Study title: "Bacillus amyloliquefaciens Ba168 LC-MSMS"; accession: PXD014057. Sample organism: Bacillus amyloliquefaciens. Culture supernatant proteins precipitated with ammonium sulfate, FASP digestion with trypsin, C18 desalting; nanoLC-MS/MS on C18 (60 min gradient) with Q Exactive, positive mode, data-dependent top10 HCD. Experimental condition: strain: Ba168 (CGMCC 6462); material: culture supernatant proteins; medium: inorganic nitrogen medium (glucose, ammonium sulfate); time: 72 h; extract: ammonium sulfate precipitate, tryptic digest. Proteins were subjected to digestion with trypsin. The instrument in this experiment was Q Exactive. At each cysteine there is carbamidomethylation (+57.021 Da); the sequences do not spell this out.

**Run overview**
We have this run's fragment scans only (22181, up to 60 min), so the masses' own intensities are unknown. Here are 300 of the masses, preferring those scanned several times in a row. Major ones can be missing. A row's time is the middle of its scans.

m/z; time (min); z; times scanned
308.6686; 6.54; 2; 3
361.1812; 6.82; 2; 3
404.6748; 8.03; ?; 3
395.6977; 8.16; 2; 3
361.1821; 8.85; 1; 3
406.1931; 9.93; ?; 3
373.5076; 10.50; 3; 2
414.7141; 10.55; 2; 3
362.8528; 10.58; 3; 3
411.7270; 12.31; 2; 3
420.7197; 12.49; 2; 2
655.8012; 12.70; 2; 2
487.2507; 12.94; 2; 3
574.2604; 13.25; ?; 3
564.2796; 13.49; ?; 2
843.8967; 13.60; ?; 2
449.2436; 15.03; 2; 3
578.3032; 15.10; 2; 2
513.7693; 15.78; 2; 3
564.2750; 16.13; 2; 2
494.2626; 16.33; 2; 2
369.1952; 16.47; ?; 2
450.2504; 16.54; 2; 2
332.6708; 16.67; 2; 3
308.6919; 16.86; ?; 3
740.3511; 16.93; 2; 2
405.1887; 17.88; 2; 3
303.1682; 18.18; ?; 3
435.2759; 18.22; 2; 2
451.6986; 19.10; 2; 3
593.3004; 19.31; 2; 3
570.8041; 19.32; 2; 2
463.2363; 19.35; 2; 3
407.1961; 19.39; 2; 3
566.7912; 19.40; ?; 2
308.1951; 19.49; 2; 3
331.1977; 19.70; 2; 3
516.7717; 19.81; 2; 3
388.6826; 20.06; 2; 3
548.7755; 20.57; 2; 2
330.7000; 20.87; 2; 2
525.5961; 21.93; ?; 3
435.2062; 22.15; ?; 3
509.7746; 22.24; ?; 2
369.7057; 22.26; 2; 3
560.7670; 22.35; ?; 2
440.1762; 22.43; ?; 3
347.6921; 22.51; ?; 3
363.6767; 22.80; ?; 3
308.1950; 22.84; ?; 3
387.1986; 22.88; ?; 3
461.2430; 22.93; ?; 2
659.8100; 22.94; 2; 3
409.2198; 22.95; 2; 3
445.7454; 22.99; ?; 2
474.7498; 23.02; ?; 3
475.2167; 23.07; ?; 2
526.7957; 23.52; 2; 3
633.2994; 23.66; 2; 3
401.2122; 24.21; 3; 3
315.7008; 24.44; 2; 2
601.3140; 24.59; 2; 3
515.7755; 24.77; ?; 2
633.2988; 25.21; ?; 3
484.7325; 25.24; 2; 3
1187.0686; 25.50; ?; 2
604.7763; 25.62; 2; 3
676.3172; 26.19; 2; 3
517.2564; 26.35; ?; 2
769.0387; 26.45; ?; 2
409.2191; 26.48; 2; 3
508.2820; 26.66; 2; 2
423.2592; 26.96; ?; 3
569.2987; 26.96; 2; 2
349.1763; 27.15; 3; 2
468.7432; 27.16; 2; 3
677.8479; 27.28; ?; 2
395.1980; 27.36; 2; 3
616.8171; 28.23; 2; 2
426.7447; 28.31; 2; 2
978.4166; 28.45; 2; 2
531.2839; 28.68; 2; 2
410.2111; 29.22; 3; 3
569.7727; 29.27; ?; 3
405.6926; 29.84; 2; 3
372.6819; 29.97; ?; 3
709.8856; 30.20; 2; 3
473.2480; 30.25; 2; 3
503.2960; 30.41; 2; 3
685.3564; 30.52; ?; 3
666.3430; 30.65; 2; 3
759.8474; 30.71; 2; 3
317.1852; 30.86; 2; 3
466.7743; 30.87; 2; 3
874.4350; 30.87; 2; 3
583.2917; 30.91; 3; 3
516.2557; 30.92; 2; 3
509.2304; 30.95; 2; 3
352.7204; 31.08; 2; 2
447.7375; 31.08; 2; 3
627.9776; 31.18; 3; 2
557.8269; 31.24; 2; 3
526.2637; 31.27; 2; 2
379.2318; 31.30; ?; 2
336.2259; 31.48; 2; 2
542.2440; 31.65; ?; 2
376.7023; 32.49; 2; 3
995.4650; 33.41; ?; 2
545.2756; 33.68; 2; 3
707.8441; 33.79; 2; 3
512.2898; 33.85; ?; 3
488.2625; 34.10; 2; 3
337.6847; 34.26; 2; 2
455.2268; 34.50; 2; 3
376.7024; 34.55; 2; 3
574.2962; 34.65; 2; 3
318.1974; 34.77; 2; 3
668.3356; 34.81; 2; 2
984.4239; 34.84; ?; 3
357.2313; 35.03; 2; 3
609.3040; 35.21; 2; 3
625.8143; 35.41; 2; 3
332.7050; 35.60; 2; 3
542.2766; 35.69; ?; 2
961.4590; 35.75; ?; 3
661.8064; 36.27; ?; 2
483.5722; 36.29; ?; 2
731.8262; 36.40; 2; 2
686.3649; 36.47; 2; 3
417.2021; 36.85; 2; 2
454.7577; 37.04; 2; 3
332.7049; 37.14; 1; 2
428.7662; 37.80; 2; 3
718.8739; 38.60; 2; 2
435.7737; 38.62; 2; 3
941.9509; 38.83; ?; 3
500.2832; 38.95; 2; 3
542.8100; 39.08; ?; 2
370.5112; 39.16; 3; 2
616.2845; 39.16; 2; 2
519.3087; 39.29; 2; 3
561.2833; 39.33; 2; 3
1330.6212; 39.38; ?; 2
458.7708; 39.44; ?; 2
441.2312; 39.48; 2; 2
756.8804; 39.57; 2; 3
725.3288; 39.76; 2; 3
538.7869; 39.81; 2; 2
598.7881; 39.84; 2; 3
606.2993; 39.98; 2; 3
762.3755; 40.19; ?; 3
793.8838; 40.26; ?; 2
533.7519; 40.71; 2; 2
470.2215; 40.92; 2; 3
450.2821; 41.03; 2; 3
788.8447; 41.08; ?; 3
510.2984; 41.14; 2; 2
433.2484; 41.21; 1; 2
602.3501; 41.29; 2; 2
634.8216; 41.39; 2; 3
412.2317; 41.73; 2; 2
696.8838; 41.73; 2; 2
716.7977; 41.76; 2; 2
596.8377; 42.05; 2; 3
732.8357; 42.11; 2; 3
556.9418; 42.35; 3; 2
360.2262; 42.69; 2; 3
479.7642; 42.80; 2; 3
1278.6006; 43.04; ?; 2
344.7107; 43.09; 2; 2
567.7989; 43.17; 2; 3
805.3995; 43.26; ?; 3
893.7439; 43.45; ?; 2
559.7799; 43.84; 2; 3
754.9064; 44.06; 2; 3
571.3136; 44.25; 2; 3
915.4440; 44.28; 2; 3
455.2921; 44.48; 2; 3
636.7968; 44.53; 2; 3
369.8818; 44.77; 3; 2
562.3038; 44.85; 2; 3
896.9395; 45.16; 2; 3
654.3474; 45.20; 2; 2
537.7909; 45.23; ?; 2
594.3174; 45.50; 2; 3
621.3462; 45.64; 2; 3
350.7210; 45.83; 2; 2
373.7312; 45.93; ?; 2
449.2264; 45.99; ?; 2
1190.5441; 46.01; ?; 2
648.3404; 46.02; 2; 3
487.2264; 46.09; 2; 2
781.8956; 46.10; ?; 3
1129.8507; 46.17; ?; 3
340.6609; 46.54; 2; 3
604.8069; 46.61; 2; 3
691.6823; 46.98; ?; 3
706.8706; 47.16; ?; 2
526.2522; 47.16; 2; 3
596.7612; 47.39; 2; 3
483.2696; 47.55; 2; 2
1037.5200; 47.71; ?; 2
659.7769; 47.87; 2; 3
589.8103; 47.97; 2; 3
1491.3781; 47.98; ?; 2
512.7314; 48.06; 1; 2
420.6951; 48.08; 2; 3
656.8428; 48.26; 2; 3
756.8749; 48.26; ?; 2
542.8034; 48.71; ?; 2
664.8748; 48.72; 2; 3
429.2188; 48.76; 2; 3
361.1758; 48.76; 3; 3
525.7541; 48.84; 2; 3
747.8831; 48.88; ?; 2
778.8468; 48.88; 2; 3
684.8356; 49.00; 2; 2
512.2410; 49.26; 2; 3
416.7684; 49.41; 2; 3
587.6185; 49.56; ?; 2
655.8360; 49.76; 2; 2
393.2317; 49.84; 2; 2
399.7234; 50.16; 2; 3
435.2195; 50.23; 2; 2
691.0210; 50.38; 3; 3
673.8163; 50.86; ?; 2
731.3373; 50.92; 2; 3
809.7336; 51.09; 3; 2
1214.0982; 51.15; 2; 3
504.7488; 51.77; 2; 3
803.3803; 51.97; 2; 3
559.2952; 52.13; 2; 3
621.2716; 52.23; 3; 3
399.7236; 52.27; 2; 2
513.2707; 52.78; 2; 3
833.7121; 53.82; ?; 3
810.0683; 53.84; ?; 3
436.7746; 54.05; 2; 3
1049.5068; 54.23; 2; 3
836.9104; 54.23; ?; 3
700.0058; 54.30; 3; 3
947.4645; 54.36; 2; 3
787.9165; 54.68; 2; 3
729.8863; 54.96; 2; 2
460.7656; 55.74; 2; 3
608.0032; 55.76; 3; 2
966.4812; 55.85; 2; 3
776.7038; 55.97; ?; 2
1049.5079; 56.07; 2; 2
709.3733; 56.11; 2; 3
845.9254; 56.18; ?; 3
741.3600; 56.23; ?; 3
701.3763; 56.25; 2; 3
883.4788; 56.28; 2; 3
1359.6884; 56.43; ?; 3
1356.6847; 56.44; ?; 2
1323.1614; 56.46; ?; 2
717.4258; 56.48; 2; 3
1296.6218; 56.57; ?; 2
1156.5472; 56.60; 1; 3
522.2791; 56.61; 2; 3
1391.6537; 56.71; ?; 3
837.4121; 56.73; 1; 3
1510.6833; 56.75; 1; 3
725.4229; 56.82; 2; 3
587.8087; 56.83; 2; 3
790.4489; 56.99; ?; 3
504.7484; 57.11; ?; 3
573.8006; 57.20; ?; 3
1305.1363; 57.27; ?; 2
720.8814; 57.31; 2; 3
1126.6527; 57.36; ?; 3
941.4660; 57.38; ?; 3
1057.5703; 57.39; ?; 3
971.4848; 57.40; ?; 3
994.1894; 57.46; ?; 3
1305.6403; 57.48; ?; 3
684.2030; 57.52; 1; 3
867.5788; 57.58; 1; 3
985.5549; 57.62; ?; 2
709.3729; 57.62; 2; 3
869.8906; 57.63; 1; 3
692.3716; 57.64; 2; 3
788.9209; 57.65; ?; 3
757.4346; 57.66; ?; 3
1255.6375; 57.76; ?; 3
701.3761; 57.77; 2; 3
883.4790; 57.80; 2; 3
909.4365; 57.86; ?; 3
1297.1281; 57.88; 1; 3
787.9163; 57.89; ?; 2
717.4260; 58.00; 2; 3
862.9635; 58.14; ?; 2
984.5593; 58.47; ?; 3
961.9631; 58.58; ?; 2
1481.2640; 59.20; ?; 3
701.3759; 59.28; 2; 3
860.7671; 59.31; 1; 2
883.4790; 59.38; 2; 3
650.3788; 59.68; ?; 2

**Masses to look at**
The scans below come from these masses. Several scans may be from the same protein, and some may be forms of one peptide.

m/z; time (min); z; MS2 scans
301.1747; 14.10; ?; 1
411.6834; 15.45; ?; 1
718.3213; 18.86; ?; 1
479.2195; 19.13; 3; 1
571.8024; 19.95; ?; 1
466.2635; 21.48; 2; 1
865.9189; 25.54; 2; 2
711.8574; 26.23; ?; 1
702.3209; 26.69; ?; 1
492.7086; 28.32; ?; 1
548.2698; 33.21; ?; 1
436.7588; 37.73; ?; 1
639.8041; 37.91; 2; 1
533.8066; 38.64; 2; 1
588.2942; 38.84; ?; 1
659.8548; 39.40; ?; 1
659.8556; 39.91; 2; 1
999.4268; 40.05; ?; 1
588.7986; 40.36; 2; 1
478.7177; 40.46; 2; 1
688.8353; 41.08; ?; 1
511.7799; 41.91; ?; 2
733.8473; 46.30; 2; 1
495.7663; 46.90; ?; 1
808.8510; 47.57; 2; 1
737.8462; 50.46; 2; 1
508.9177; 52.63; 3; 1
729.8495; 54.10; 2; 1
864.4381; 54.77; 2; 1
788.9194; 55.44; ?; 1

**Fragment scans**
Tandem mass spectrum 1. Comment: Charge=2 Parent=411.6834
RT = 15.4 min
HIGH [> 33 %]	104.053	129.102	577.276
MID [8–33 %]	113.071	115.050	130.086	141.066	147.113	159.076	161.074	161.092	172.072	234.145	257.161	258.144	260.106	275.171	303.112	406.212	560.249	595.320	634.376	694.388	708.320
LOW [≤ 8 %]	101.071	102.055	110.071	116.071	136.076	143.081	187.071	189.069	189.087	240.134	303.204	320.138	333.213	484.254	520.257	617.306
Match: GGMGNMQK [high, 99%]
Source protein: Nucleoid-associated protein BKP66_19455 (BKP66_19455, A0A9Q3LLM4)
Interpreted peaks: 147.113 is y(1), 275.171 is y(2), 406.212 is y(3), 520.257 is y(4), 577.276 is y(5), 708.320 is y(6), 115.050 is b(2), 303.112 is b(4), 129.102 is y(1)-H2O, 130.086 is y(1)-NH3, 257.161 is y(2)-H2O, 258.144 is y(2)-NH3, 560.249 is y(5)-NH3, 161.074 is internal GM-CO, 172.072 is internal GN, 189.069 is internal GM, 260.106 is internal MQ, 101.071 is Imm-Q, 104.053 is Imm-M

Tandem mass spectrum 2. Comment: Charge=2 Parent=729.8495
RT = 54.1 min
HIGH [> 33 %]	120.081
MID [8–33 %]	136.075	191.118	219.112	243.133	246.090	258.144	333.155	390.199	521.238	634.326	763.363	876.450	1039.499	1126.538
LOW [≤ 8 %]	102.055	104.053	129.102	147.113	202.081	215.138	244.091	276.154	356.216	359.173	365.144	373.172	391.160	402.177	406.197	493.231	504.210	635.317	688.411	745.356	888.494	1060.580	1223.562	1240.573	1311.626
Match: FANSYLEIMNEK [high, 99%]
Source protein: DUF1641 domain-containing protein (BKP66_03255, A0A0D7XMA1)
Interpreted peaks: 147.113 is y(1), 276.154 is y(2), 390.199 is y(3), 521.238 is y(4), 634.326 is y(5), 763.363 is y(6), 876.450 is y(7), 1039.499 is y(8), 1126.538 is y(9), 1240.573 is y(10), 1311.626 is y(11), 219.112 is b(2), 333.155 is b(3), 129.102 is y(1)-H2O, 258.144 is y(2)-H2O, 373.172 is y(3)-NH3, 504.210 is y(4)-NH3, 745.356 is y(6)-H2O, 1223.562 is y(10)-NH3, 402.177 is b(4)-H2O, 191.118 is a(2), 202.081 is internal NS, 215.138 is internal LE-CO, 243.133 is internal LE, 244.091 is internal NE, 246.090 is internal MN, 356.216 is internal LEI, 359.173 is internal IMN, 365.144 is internal NSY, 406.197 is internal YLE, 493.231 is internal SYLE, 102.055 is Imm-E, 104.053 is Imm-M, 120.081 is Imm-F, 136.075 is Imm-Y

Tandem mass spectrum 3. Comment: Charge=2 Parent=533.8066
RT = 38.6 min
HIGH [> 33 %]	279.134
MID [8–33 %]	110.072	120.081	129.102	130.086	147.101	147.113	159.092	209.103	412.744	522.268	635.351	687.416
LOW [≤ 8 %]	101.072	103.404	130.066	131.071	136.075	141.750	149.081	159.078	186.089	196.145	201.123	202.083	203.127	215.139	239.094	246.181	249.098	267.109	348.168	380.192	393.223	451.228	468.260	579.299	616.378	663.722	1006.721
Match: IEHAAIWVK [high, 99%]
Source protein: VOC domain-containing protein (BKP66_05510, A0AAP7N6E4)
Interpreted peaks: 147.113 is y(1), 246.181 is y(2), 616.378 is y(5), 687.416 is y(6), 412.744 is y(7)(2+), 380.192 is b(3), 451.228 is b(4), 522.268 is b(5), 635.351 is b(6), 129.102 is y(1)-H2O, 130.086 is y(1)-NH3, 468.260 is y(8)-H2O(2+), 215.139 is a(2), 393.223 is internal HAAI, 110.072 is Imm-H, 159.092 is Imm-W

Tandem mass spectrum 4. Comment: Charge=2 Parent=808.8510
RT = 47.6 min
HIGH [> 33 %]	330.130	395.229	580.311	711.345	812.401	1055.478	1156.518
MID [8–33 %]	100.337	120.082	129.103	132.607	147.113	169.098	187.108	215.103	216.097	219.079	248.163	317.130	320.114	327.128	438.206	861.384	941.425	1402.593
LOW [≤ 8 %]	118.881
Match: VDDMTNETMGQFTK [high, 99%]
Source protein: Nucleoid-associated protein BKP66_19455 (BKP66_19455, A0A9Q3LLM4)
Interpreted peaks: 147.113 is y(1), 248.163 is y(2), 395.229 is y(3), 580.311 is y(5), 711.345 is y(6), 812.401 is y(7), 941.425 is y(8), 1055.478 is y(9), 1156.518 is y(10), 1402.593 is y(12), 215.103 is b(2), 330.130 is b(3), 129.103 is y(1)-H2O, 187.108 is a(2), 216.097 is internal TN, 317.130 is internal MGQ, 120.082 is Imm-F

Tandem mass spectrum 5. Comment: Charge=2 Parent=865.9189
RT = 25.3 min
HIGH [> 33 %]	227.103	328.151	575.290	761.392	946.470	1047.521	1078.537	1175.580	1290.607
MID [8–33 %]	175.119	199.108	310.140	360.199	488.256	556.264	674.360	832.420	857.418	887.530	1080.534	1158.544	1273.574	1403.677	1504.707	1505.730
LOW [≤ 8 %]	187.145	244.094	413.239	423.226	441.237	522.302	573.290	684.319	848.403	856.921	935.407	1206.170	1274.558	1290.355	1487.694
Match: PETIDQTNASVSQGQR [high, 99%]
Source protein: DUF1641 domain-containing protein (BKP66_03255, A0A0D7XMA1)
Interpreted peaks: 175.119 is y(1), 360.199 is y(3), 488.256 is y(4), 575.290 is y(5), 674.360 is y(6), 761.392 is y(7), 832.420 is y(8), 946.470 is y(9), 1047.521 is y(10), 1175.580 is y(11), 1290.607 is y(12), 1403.677 is y(13), 227.103 is b(2), 328.151 is b(3), 441.237 is b(4), 556.264 is b(5), 684.319 is b(6), 1158.544 is y(11)-NH3, 1273.574 is y(12)-NH3, 1487.694 is y(14)-NH3, 310.140 is b(3)-H2O, 423.226 is b(4)-H2O, 199.108 is a(2), 413.239 is a(4), 856.921 is p-H2O(2+), 244.094 is internal DQ, 857.418 is p-H2O(2+) iso1

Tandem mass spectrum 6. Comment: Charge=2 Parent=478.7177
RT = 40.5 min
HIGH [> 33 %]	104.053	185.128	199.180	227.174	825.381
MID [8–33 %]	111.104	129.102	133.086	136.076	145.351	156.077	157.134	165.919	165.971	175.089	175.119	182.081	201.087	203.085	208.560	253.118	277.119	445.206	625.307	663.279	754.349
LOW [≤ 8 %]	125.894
Match: MAETYWR [high, 98%]
Source protein: Nicotinate phosphoribosyltransferase (PV946_18285, A0AAP4DJU2)
Interpreted peaks: 175.119 is y(1), 625.307 is y(4), 754.349 is y(5), 825.381 is y(6), 203.085 is b(2), 175.089 is a(2), 104.053 is Imm-M, 136.076 is Imm-Y

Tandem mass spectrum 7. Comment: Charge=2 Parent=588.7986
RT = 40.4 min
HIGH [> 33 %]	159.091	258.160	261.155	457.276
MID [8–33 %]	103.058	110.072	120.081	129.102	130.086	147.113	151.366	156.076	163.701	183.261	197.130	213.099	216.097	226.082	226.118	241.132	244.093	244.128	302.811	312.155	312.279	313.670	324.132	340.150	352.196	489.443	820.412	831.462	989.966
Match: QDIESFPVNK [high, 99%]
Source protein: YbyB (PV946_16880, A0A9Q3QLM4)
Interpreted peaks: 147.113 is y(1), 261.155 is y(2), 457.276 is y(4), 820.412 is y(7), 244.093 is b(2), 129.102 is y(1)-H2O, 130.086 is y(1)-NH3, 244.128 is y(2)-NH3, 226.082 is b(2)-H2O, 340.150 is b(3)-NH3, 216.097 is a(2), 197.130 is internal PV, 120.081 is Imm-F

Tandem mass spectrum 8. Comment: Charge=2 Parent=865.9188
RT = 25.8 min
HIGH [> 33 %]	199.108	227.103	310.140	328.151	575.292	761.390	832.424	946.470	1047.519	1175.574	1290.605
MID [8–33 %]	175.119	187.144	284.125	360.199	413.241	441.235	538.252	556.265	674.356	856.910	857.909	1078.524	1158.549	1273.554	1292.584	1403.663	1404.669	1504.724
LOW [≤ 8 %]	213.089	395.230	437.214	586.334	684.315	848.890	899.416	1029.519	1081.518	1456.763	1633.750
Same precursor as scan 5. Shared peaks include that scan's y(5), y(6), y(7), y(8), y(9), y(10), y(11) and y(12).
Match: PETIDQTNASVSQGQR [high, 99%]
Source protein: DUF1641 domain-containing protein (BKP66_03255, A0A0D7XMA1)
Interpreted peaks: 175.119 is y(1), 360.199 is y(3), 575.292 is y(5), 674.356 is y(6), 761.390 is y(7), 832.424 is y(8), 946.470 is y(9), 1047.519 is y(10), 1175.574 is y(11), 1290.605 is y(12), 1504.724 is y(14), 227.103 is b(2), 328.151 is b(3), 441.235 is b(4), 556.265 is b(5), 684.315 is b(6), 899.416 is b(8), 1029.519 is y(10)-H2O, 1158.549 is y(11)-NH3, 310.140 is b(3)-H2O, 538.252 is b(5)-H2O, 199.108 is a(2), 413.241 is a(4), 856.910 is p-H2O(2+)

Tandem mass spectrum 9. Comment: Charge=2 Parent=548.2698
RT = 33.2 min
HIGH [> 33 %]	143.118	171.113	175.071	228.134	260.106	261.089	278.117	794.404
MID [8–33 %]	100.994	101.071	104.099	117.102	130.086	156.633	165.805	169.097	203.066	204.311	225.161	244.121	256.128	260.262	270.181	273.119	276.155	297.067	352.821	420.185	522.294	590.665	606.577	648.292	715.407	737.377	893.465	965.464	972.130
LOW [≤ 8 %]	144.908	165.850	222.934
Match: DSVGSQFVEK [high, 99%]
Source protein: DUF4352 domain-containing protein (PV946_07565, A0A9Q3LGE8)
Interpreted peaks: 276.155 is y(2), 522.294 is y(4), 737.377 is y(6), 794.404 is y(7), 893.465 is y(8), 203.066 is b(2), 130.086 is y(1)-NH3, 175.071 is a(2), 273.119 is internal GSQ, 420.185 is internal GSQF, 101.071 is Imm-Q

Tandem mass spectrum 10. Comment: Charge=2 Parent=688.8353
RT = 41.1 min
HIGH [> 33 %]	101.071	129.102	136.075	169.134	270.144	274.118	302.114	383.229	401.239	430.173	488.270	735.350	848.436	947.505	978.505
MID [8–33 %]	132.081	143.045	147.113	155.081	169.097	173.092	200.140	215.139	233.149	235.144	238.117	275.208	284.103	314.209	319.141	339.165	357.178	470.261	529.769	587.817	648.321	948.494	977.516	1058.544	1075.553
Match: DWQVISEEDKK [high, 99%]
Source protein: DUF177 domain-containing protein (BKP66_01940, A0AAP7TCN6)
Interpreted peaks: 147.113 is y(1), 275.208 is y(2), 648.321 is y(5), 735.350 is y(6), 848.436 is y(7), 947.505 is y(8), 1075.553 is y(9), 302.114 is b(2), 430.173 is b(3), 129.102 is y(1)-H2O, 1058.544 is y(9)-NH3, 529.769 is y(9)-NH3(2+), 284.103 is b(2)-H2O, 274.118 is a(2), 101.071 is Imm-Q

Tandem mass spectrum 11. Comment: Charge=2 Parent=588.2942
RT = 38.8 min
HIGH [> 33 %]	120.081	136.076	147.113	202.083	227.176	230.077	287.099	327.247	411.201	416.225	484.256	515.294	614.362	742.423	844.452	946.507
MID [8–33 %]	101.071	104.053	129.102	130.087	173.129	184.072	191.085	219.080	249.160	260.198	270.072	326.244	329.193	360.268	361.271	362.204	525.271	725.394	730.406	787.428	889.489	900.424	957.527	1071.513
Match: NDGFQVVSGPR [high, 99%]
Source protein: VOC domain-containing protein (BKP66_05510, A0AAP7N6E4)
Interpreted peaks: 329.193 is y(3), 416.225 is y(4), 515.294 is y(5), 614.362 is y(6), 742.423 is y(7), 889.489 is y(8), 946.507 is y(9), 230.077 is b(2), 287.099 is b(3), 725.394 is y(7)-NH3, 270.072 is b(3)-NH3, 202.083 is a(2), 101.071 is Imm-Q, 120.081 is Imm-F

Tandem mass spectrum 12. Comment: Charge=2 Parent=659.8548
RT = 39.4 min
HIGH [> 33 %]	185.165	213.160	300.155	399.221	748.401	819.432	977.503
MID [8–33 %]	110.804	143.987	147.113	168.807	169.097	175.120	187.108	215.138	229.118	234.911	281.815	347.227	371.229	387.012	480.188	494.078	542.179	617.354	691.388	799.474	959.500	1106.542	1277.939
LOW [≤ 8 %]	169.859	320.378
Match: VLEGTAGGGMVTVK [high, 99%]
Source protein: Nucleoid-associated protein BKP66_19455 (BKP66_19455, A0A9Q3LLM4)
Interpreted peaks: 147.113 is y(1), 347.227 is y(3), 691.388 is y(7), 748.401 is y(8), 819.432 is y(9), 977.503 is y(11), 1106.542 is y(12), 213.160 is b(2), 399.221 is b(4), 959.500 is y(11)-H2O, 185.165 is a(2), 371.229 is a(4), 300.155 is internal LEG

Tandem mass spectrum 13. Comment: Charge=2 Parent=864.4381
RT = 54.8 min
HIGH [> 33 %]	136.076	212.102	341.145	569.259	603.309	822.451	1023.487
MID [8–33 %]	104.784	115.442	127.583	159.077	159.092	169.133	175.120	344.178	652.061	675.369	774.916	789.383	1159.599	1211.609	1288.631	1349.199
Match: PNEVEVMNIVGNVEGK [fairly high, 85%]
Source protein: Ribose-phosphate pyrophosphokinase (prs, E7EAU9)
Interpreted peaks: 603.309 is y(6), 1159.599 is y(11), 1288.631 is y(12), 212.102 is b(2), 341.145 is b(3), 569.259 is b(5)

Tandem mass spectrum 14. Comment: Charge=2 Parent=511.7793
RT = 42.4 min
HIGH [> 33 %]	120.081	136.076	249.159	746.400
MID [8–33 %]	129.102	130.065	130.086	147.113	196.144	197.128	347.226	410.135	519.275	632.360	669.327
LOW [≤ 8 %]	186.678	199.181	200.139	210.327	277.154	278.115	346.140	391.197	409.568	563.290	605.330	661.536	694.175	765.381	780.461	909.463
Match: LYNIGDTVK [high, 99%]
Source protein: DUF4352 domain-containing protein (PV946_07565, A0A9Q3LGE8)
Interpreted peaks: 147.113 is y(1), 347.226 is y(3), 519.275 is y(5), 632.360 is y(6), 746.400 is y(7), 909.463 is y(8), 277.154 is b(2), 391.197 is b(3), 129.102 is y(1)-H2O, 130.086 is y(1)-NH3, 249.159 is a(2), 278.115 is internal YN, 136.076 is Imm-Y

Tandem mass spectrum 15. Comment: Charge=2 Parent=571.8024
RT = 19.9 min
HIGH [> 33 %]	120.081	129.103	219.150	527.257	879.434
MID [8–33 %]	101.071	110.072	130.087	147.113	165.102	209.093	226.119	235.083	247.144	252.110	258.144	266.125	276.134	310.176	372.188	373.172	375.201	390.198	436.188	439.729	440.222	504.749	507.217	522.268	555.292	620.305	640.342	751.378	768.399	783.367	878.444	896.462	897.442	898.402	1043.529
Match: VFQQIHQDK [high, 99%]
Source protein: Probable cytosol aminopeptidase (pepA, A0AAP7TC51)
Interpreted peaks: 147.113 is y(1), 390.198 is y(3), 527.257 is y(4), 640.342 is y(5), 768.399 is y(6), 896.462 is y(7), 1043.529 is y(8), 522.268 is y(8)(2+), 247.144 is b(2), 375.201 is b(3), 129.103 is y(1)-H2O, 130.087 is y(1)-NH3, 372.188 is y(3)-H2O, 373.172 is y(3)-NH3, 751.378 is y(6)-NH3, 878.444 is y(7)-H2O, 879.434 is y(7)-NH3, 439.729 is y(7)-H2O(2+), 440.222 is y(7)-NH3(2+), 219.150 is a(2), 266.125 is internal HQ, 276.134 is internal FQ, 101.071 is Imm-Q, 110.072 is Imm-H, 120.081 is Imm-F

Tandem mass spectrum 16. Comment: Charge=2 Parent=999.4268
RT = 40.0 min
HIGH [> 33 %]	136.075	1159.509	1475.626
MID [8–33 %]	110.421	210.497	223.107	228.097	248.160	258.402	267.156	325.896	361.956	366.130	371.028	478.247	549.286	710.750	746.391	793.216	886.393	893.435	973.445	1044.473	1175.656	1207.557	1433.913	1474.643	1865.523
Match: GTSYDSDIDASSSYATETK [fairly high, 90%]
Source protein: DUF4352 domain-containing protein (PV946_07565, A0A9Q3LGE8)
Interpreted peaks: 248.160 is y(2), 478.247 is y(4), 549.286 is y(5), 973.445 is y(9), 1044.473 is y(10), 1159.509 is y(11), 1474.643 is y(14), 228.097 is b(3)-H2O, 366.130 is internal SYD, 136.075 is Imm-Y

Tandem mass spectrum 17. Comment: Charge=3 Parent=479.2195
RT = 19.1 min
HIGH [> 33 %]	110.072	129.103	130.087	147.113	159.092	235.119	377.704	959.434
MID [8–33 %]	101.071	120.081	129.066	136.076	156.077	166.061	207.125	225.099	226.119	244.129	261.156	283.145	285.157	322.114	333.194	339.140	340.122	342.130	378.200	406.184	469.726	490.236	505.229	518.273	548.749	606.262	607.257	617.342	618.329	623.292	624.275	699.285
Match: AGNPHPEDIEDNK [high, 99%]
Source protein: YbyB (PV946_16880, A0A9Q3QLM4)
Interpreted peaks: 147.113 is y(1), 261.156 is y(2), 505.229 is y(4), 959.434 is y(8), 548.749 is y(9)(2+), 129.066 is b(2), 129.103 is y(1)-H2O, 130.087 is y(1)-NH3, 244.129 is y(2)-NH3, 225.099 is b(3)-H2O, 101.071 is a(2), 342.130 is internal PED, 406.184 is internal GNPH, 699.285 is internal PEDIED, 110.072 is Imm-H

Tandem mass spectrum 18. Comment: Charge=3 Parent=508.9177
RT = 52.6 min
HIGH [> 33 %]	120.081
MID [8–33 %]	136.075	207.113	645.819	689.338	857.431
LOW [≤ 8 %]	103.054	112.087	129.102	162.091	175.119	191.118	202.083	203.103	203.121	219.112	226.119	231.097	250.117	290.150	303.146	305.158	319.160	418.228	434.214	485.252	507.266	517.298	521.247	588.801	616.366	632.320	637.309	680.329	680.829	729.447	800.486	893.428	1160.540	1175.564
Match: no peptide assigned
Seems to contain ions of: FAALVVVGDK (2+, m/z 509.80): 219.112 is b(2), 290.150 is b(3), 319.160 is y(3), 418.228 is y(4), 517.298 is y(5), 616.366 is y(6), 729.447 is y(7), 800.486 is y(8)

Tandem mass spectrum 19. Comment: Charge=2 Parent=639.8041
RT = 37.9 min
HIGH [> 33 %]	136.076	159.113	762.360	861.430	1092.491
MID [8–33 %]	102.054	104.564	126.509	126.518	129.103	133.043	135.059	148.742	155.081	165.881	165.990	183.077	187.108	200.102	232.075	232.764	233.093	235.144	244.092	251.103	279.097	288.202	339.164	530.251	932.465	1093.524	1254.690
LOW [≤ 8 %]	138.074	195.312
Match: SVCAVTEEDLR [high, 99%]
Source protein: Probable cytosol aminopeptidase (pepA, A0AAP7TC51)
Interpreted peaks: 288.202 is y(2), 762.360 is y(6), 861.430 is y(7), 932.465 is y(8), 1092.491 is y(9), 187.108 is b(2), 159.113 is a(2), 102.054 is Imm-E, 133.043 is Imm-C(cam)

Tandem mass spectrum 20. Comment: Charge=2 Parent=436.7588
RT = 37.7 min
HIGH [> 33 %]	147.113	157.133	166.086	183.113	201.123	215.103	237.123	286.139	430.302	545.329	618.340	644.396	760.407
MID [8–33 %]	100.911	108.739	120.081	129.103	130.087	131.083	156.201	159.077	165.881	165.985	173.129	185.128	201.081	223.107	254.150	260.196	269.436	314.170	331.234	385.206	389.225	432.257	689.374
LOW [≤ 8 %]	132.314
Match: EVVDVAIK [high, 98%]
Source protein: Nucleoid-associated protein BKP66_19455 (BKP66_19455, A0A9Q3LLM4)
Interpreted peaks: 147.113 is y(1), 260.196 is y(2), 331.234 is y(3), 430.302 is y(4), 545.329 is y(5), 644.396 is y(6), 129.103 is y(1)-H2O, 130.087 is y(1)-NH3, 201.123 is a(2), 286.139 is internal DVA, 314.170 is internal VVD, 385.206 is internal VDVA

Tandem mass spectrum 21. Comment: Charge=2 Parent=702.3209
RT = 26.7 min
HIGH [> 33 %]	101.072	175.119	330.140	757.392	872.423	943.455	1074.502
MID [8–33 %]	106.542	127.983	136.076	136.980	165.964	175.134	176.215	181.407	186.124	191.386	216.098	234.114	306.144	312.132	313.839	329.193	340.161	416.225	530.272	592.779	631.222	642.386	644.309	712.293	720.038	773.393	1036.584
Match: NSQMADLNNSPGR [high, 99%]
Source protein: Probable cytosol aminopeptidase (pepA, A0AAP7TC51)
Interpreted peaks: 175.119 is y(1), 329.193 is y(3), 416.225 is y(4), 530.272 is y(5), 644.309 is y(6), 757.392 is y(7), 872.423 is y(8), 943.455 is y(9), 1074.502 is y(10), 330.140 is b(3), 592.779 is y(11)-H2O(2+), 312.132 is b(3)-H2O, 216.098 is internal SQ, 101.072 is Imm-Q

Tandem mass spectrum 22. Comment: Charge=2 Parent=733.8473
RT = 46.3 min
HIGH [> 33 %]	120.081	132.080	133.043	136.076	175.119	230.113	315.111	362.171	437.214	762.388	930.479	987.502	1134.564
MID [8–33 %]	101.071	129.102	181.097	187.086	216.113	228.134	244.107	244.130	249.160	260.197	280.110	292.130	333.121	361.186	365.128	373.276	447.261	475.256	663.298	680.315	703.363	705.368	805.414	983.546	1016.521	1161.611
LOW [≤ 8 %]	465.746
Match: ATCFGPAGATGVMAR [fairly high, 90%]
Source protein: Probable cytosol aminopeptidase (pepA, A0AAP7TC51)
Interpreted peaks: 175.119 is y(1), 705.368 is y(7), 762.388 is y(8), 930.479 is y(10), 465.746 is y(10)(2+), 987.502 is y(11), 1134.564 is y(12), 333.121 is b(3), 315.111 is b(3)-H2O, 230.113 is internal GAT, 365.128 is internal CFG, 120.081 is Imm-F, 133.043 is Imm-C(cam)

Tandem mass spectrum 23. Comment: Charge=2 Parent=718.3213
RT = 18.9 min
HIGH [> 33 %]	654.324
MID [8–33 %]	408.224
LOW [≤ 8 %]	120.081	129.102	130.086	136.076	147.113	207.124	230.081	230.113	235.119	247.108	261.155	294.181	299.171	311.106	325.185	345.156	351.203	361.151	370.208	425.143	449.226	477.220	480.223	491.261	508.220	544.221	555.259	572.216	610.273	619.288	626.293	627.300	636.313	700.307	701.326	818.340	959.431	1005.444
Same neutral mass as scan 17, at another charge and at about the same time. Recurring here: that scan's y(1), y(2) and y(8).
Match: AGNPHPEDIEDNK [fairly high, 90%]
Source protein: YbyB (PV946_16880, A0A9Q3QLM4)
Interpreted peaks: 147.113 is y(1), 261.155 is y(2), 959.431 is y(8), 480.223 is y(8)(2+), 477.220 is b(5), 818.340 is b(8), 129.102 is y(1)-H2O, 130.086 is y(1)-NH3, 449.226 is a(5)

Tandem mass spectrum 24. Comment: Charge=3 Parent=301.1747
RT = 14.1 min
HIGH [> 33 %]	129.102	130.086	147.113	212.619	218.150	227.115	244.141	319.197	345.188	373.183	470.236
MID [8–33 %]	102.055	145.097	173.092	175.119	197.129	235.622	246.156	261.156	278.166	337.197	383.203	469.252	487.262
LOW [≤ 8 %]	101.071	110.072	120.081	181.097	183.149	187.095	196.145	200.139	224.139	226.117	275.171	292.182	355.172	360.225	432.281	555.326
Match: SREPITAK [high, 99%]
Source protein: Ribose-phosphate pyrophosphokinase (prs, E7EAU9)
Interpreted peaks: 147.113 is y(1), 218.150 is y(2), 319.197 is y(3), 432.281 is y(4), 244.141 is b(2), 373.183 is b(3), 187.095 is b(3)(2+), 470.236 is b(4), 235.622 is b(4)(2+), 129.102 is y(1)-H2O, 130.086 is y(1)-NH3, 200.139 is y(2)-H2O, 227.115 is b(2)-NH3, 355.172 is b(3)-H2O, 345.188 is a(3), 145.097 is internal TA-CO, 173.092 is internal TA, 383.203 is internal REP, 102.055 is Imm-E

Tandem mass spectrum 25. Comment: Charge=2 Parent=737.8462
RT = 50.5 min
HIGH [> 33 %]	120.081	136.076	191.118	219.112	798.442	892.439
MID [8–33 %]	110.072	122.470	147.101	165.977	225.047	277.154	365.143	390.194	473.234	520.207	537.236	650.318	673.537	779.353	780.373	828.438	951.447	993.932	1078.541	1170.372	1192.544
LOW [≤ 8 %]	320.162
Compared with scan 2, the neutral mass is about 15.99 Da heavier. Shared peaks include that scan's b(2) and y(3). Moved by the same mass: that scan's y(4) to 537.236, y(5) to 650.318, y(6) to 779.353, y(7) to 892.439.
Match: FANSYLEIM[+15.9949]NEK [high, 99%]
Source protein: DUF1641 domain-containing protein (BKP66_03255, A0A0D7XMA1)
Interpreted peaks: 390.194 is y(3), 537.236 is y(4), 650.318 is y(5), 779.353 is y(6), 892.439 is y(7), 219.112 is b(2), 473.234 is y(4)-CH4SO, 520.207 is y(4)-NH3, 828.438 is y(7)-CH4SO, 1078.541 is y(9)-CH4SO, 191.118 is a(2), 277.154 is internal YL, 365.143 is internal NSY, 120.081 is Imm-F, 136.076 is Imm-Y

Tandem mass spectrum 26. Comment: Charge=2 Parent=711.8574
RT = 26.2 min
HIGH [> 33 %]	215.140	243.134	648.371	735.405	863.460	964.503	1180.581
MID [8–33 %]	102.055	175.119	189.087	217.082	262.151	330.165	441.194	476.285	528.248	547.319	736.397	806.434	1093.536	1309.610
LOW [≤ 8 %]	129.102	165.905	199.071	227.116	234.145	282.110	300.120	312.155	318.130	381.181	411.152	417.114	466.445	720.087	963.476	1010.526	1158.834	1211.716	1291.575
Match: IESETGASTATISR [high, 99%]
Source protein: YerC/YecD family TrpR-related protein (BKP66_17835, A0A9Q5JPR5)
Interpreted peaks: 175.119 is y(1), 262.151 is y(2), 476.285 is y(4), 547.319 is y(5), 648.371 is y(6), 735.405 is y(7), 806.434 is y(8), 863.460 is y(9), 964.503 is y(10), 1093.536 is y(11), 1180.581 is y(12), 1309.610 is y(13), 243.134 is b(2), 330.165 is b(3), 312.155 is b(3)-H2O, 441.194 is b(4)-H2O, 215.140 is a(2), 189.087 is internal ST, 199.071 is internal ES-H2O, 217.082 is internal ES, 300.120 is internal SET-H2O, 318.130 is internal SET, 102.055 is Imm-E

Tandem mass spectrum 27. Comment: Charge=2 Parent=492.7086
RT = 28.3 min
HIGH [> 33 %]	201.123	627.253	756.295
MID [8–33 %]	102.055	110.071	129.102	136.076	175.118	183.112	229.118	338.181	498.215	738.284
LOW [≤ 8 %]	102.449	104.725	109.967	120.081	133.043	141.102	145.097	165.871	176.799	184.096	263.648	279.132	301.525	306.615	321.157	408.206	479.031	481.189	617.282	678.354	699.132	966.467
Match: DLEECYR [high, 99%]
Source protein: YerC/YecD family TrpR-related protein (BKP66_17835, A0A9Q5JPR5)
Interpreted peaks: 175.118 is y(1), 338.181 is y(2), 498.215 is y(3), 627.253 is y(4), 756.295 is y(5), 229.118 is b(2), 321.157 is y(2)-NH3, 481.189 is y(3)-NH3, 738.284 is y(5)-H2O, 201.123 is a(2), 102.055 is Imm-E, 133.043 is Imm-C(cam), 136.076 is Imm-Y

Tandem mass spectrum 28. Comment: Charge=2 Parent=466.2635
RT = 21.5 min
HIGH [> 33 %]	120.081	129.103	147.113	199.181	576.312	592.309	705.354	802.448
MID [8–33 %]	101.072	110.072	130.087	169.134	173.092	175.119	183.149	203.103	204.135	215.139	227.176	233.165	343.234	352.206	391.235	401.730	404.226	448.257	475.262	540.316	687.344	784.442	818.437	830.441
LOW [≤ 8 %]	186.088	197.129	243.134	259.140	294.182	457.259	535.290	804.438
Match: LLETAGATR [high, 99%]
Source protein: Ribose-phosphate pyrophosphokinase (prs, E7EAU9)
Interpreted peaks: 175.119 is y(1), 404.226 is y(4), 475.262 is y(5), 576.312 is y(6), 705.354 is y(7), 818.437 is y(8), 227.176 is b(2), 259.140 is y(2)-NH3, 687.344 is y(7)-H2O, 199.181 is a(2)

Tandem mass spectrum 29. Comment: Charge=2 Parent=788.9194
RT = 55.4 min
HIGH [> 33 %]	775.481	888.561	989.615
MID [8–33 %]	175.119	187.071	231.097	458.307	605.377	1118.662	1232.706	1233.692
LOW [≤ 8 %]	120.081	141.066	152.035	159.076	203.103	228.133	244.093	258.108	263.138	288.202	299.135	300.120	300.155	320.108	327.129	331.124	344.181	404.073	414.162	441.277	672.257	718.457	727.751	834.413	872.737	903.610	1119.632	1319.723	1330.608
Match: ADASNETIGLFGLLR [high, 99%]
Source protein: DUF1641 domain-containing protein (BKP66_03255, A0A0D7XMA1)
Interpreted peaks: 175.119 is y(1), 288.202 is y(2), 458.307 is y(4), 605.377 is y(5), 718.457 is y(6), 775.481 is y(7), 888.561 is y(8), 989.615 is y(9), 1118.662 is y(10), 1232.706 is y(11), 1319.723 is y(12), 187.071 is b(2), 258.108 is b(3), 441.277 is y(4)-NH3, 327.129 is b(4)-H2O, 672.257 is b(7)-NH3, 159.076 is a(2), 203.103 is internal ET-CO, 231.097 is internal ET, 244.093 is internal NE, 331.124 is internal SNE, 344.181 is internal ETI, 120.081 is Imm-F

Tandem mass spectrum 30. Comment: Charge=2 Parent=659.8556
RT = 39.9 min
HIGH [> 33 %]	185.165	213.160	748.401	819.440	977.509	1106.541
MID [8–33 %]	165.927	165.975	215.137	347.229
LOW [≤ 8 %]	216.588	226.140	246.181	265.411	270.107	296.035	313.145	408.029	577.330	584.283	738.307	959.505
The same precursor as scan 12. Shared peaks include scan 12's b(2), y(3), y(8), y(9), y(11) and y(12).
Match: VLEGTAGGGMVTVK [high, 99%]
Source protein: Nucleoid-associated protein BKP66_19455 (BKP66_19455, A0A9Q3LLM4)
Interpreted peaks: 246.181 is y(2), 347.229 is y(3), 748.401 is y(8), 819.440 is y(9), 977.509 is y(11), 1106.541 is y(12), 213.160 is b(2), 959.505 is y(11)-H2O, 185.165 is a(2)

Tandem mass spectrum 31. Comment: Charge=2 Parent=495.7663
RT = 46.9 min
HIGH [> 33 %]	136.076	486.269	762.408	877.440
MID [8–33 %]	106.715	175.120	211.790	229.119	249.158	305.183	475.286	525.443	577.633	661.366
Match: IDTWGIGTK [high, 99%]
Source protein: Nicotinate phosphoribosyltransferase (PV946_18285, A0AAP4DJU2)
Interpreted peaks: 305.183 is y(3), 475.286 is y(5), 661.366 is y(6), 762.408 is y(7), 877.440 is y(8), 229.119 is b(2)

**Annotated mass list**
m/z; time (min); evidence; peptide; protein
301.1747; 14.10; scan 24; SREPITAK; prs
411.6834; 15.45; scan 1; GGMGNMQK; Nucleoid-associated protein BKP66_19455 (A0A9Q3LLM4)
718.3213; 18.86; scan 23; AGNPHPEDIEDNK; YbyB (A0A9Q3QLM4)
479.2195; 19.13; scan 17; AGNPHPEDIEDNK; YbyB (A0A9Q3QLM4)
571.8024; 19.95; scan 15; VFQQIHQDK; pepA
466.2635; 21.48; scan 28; LLETAGATR; prs
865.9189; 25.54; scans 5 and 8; PETIDQTNASVSQGQR; DUF1641 domain-containing protein (A0A0D7XMA1)
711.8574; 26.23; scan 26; IESETGASTATISR; YerC/YecD family TrpR-related protein (A0A9Q5JPR5)
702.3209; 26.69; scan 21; NSQMADLNNSPGR; pepA
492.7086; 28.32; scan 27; DLEECYR; YerC/YecD family TrpR-related protein (A0A9Q5JPR5)
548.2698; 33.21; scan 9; DSVGSQFVEK; DUF4352 domain-containing protein (A0A9Q3LGE8)
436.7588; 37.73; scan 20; EVVDVAIK; Nucleoid-associated protein BKP66_19455 (A0A9Q3LLM4)
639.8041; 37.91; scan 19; SVCAVTEEDLR; pepA
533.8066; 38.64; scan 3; IEHAAIWVK; VOC domain-containing protein (A0AAP7N6E4)
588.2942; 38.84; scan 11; NDGFQVVSGPR; VOC domain-containing protein (A0AAP7N6E4)
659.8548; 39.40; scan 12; VLEGTAGGGMVTVK; Nucleoid-associated protein BKP66_19455 (A0A9Q3LLM4)
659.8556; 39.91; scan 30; VLEGTAGGGMVTVK; Nucleoid-associated protein BKP66_19455 (A0A9Q3LLM4)
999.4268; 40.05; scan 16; GTSYDSDIDASSSYATETK; DUF4352 domain-containing protein (A0A9Q3LGE8)
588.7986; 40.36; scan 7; QDIESFPVNK; YbyB (A0A9Q3QLM4)
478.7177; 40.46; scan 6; MAETYWR; Nicotinate phosphoribosyltransferase (A0AAP4DJU2)
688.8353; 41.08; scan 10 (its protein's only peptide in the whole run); DWQVISEEDKK; DUF177 domain-containing protein (A0AAP7TCN6) (rests on one peptide)
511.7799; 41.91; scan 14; LYNIGDTVK; DUF4352 domain-containing protein (A0A9Q3LGE8)
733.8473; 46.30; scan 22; ATCFGPAGATGVMAR; pepA
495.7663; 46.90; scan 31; IDTWGIGTK; Nicotinate phosphoribosyltransferase (A0AAP4DJU2)
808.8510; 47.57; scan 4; VDDMTNETMGQFTK; Nucleoid-associated protein BKP66_19455 (A0A9Q3LLM4)
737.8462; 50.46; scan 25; FANSYLEIM[+15.9949]NEK; DUF1641 domain-containing protein (A0A0D7XMA1)
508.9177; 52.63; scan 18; unlabelled; -
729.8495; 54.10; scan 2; FANSYLEIMNEK; DUF1641 domain-containing protein (A0A0D7XMA1)
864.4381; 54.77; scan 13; PNEVEVMNIVGNVEGK; prs
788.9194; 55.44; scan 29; ADASNETIGLFGLLR; DUF1641 domain-containing protein (A0A0D7XMA1)

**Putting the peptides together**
- Scans 1, 4, 12, 20 and 30: 4 peptides of Nucleoid-associated protein BKP66_19455 (BKP66_19455, A0A9Q3LLM4). These scans cover residues 3-10, 33-46, 52-59 and 86-99 of its 107 residues.
- Scans 2, 5, 8, 25 and 29: 3 peptides of DUF1641 domain-containing protein (BKP66_03255, A0A0D7XMA1). These scans cover residues 2-17, 98-112 and 125-136 of its 138 residues.
- Scans 3 and 11: 2 peptides of VOC domain-containing protein (BKP66_05510, A0AAP7N6E4). These scans cover residues 3-11 and 93-103 of its 126 residues.
- Scans 6 and 31: 2 peptides of Nicotinate phosphoribosyltransferase (PV946_18285, A0AAP4DJU2). These scans cover residues 22-28 and 311-319 of its 488 residues.
- Scans 7, 17 and 23: 2 peptides of YbyB (PV946_16880, A0A9Q3QLM4). These scans cover residues 46-68 of its 86 residues.
- Scans 9, 14 and 16: 3 peptides of DUF4352 domain-containing protein (PV946_07565, A0A9Q3LGE8). These scans cover residues 44-52, 67-76 and 114-132 of its 179 residues.
- Scans 13, 24 and 28: 3 peptides of Ribose-phosphate pyrophosphokinase (prs, E7EAU9). These scans cover residues 109-116, 121-129 and 203-218 of its 317 residues.
- Scans 15, 19, 21 and 22: 4 peptides of Probable cytosol aminopeptidase (pepA, A0AAP7TC51). These scans cover residues 92-100, 152-162, 423-435 and 469-483 of its 496 residues.
- Scans 26 and 27: 2 peptides of YerC/YecD family TrpR-related protein (BKP66_17835, A0A9Q5JPR5). These scans cover residues 23-29 and 62-75 of its 103 residues.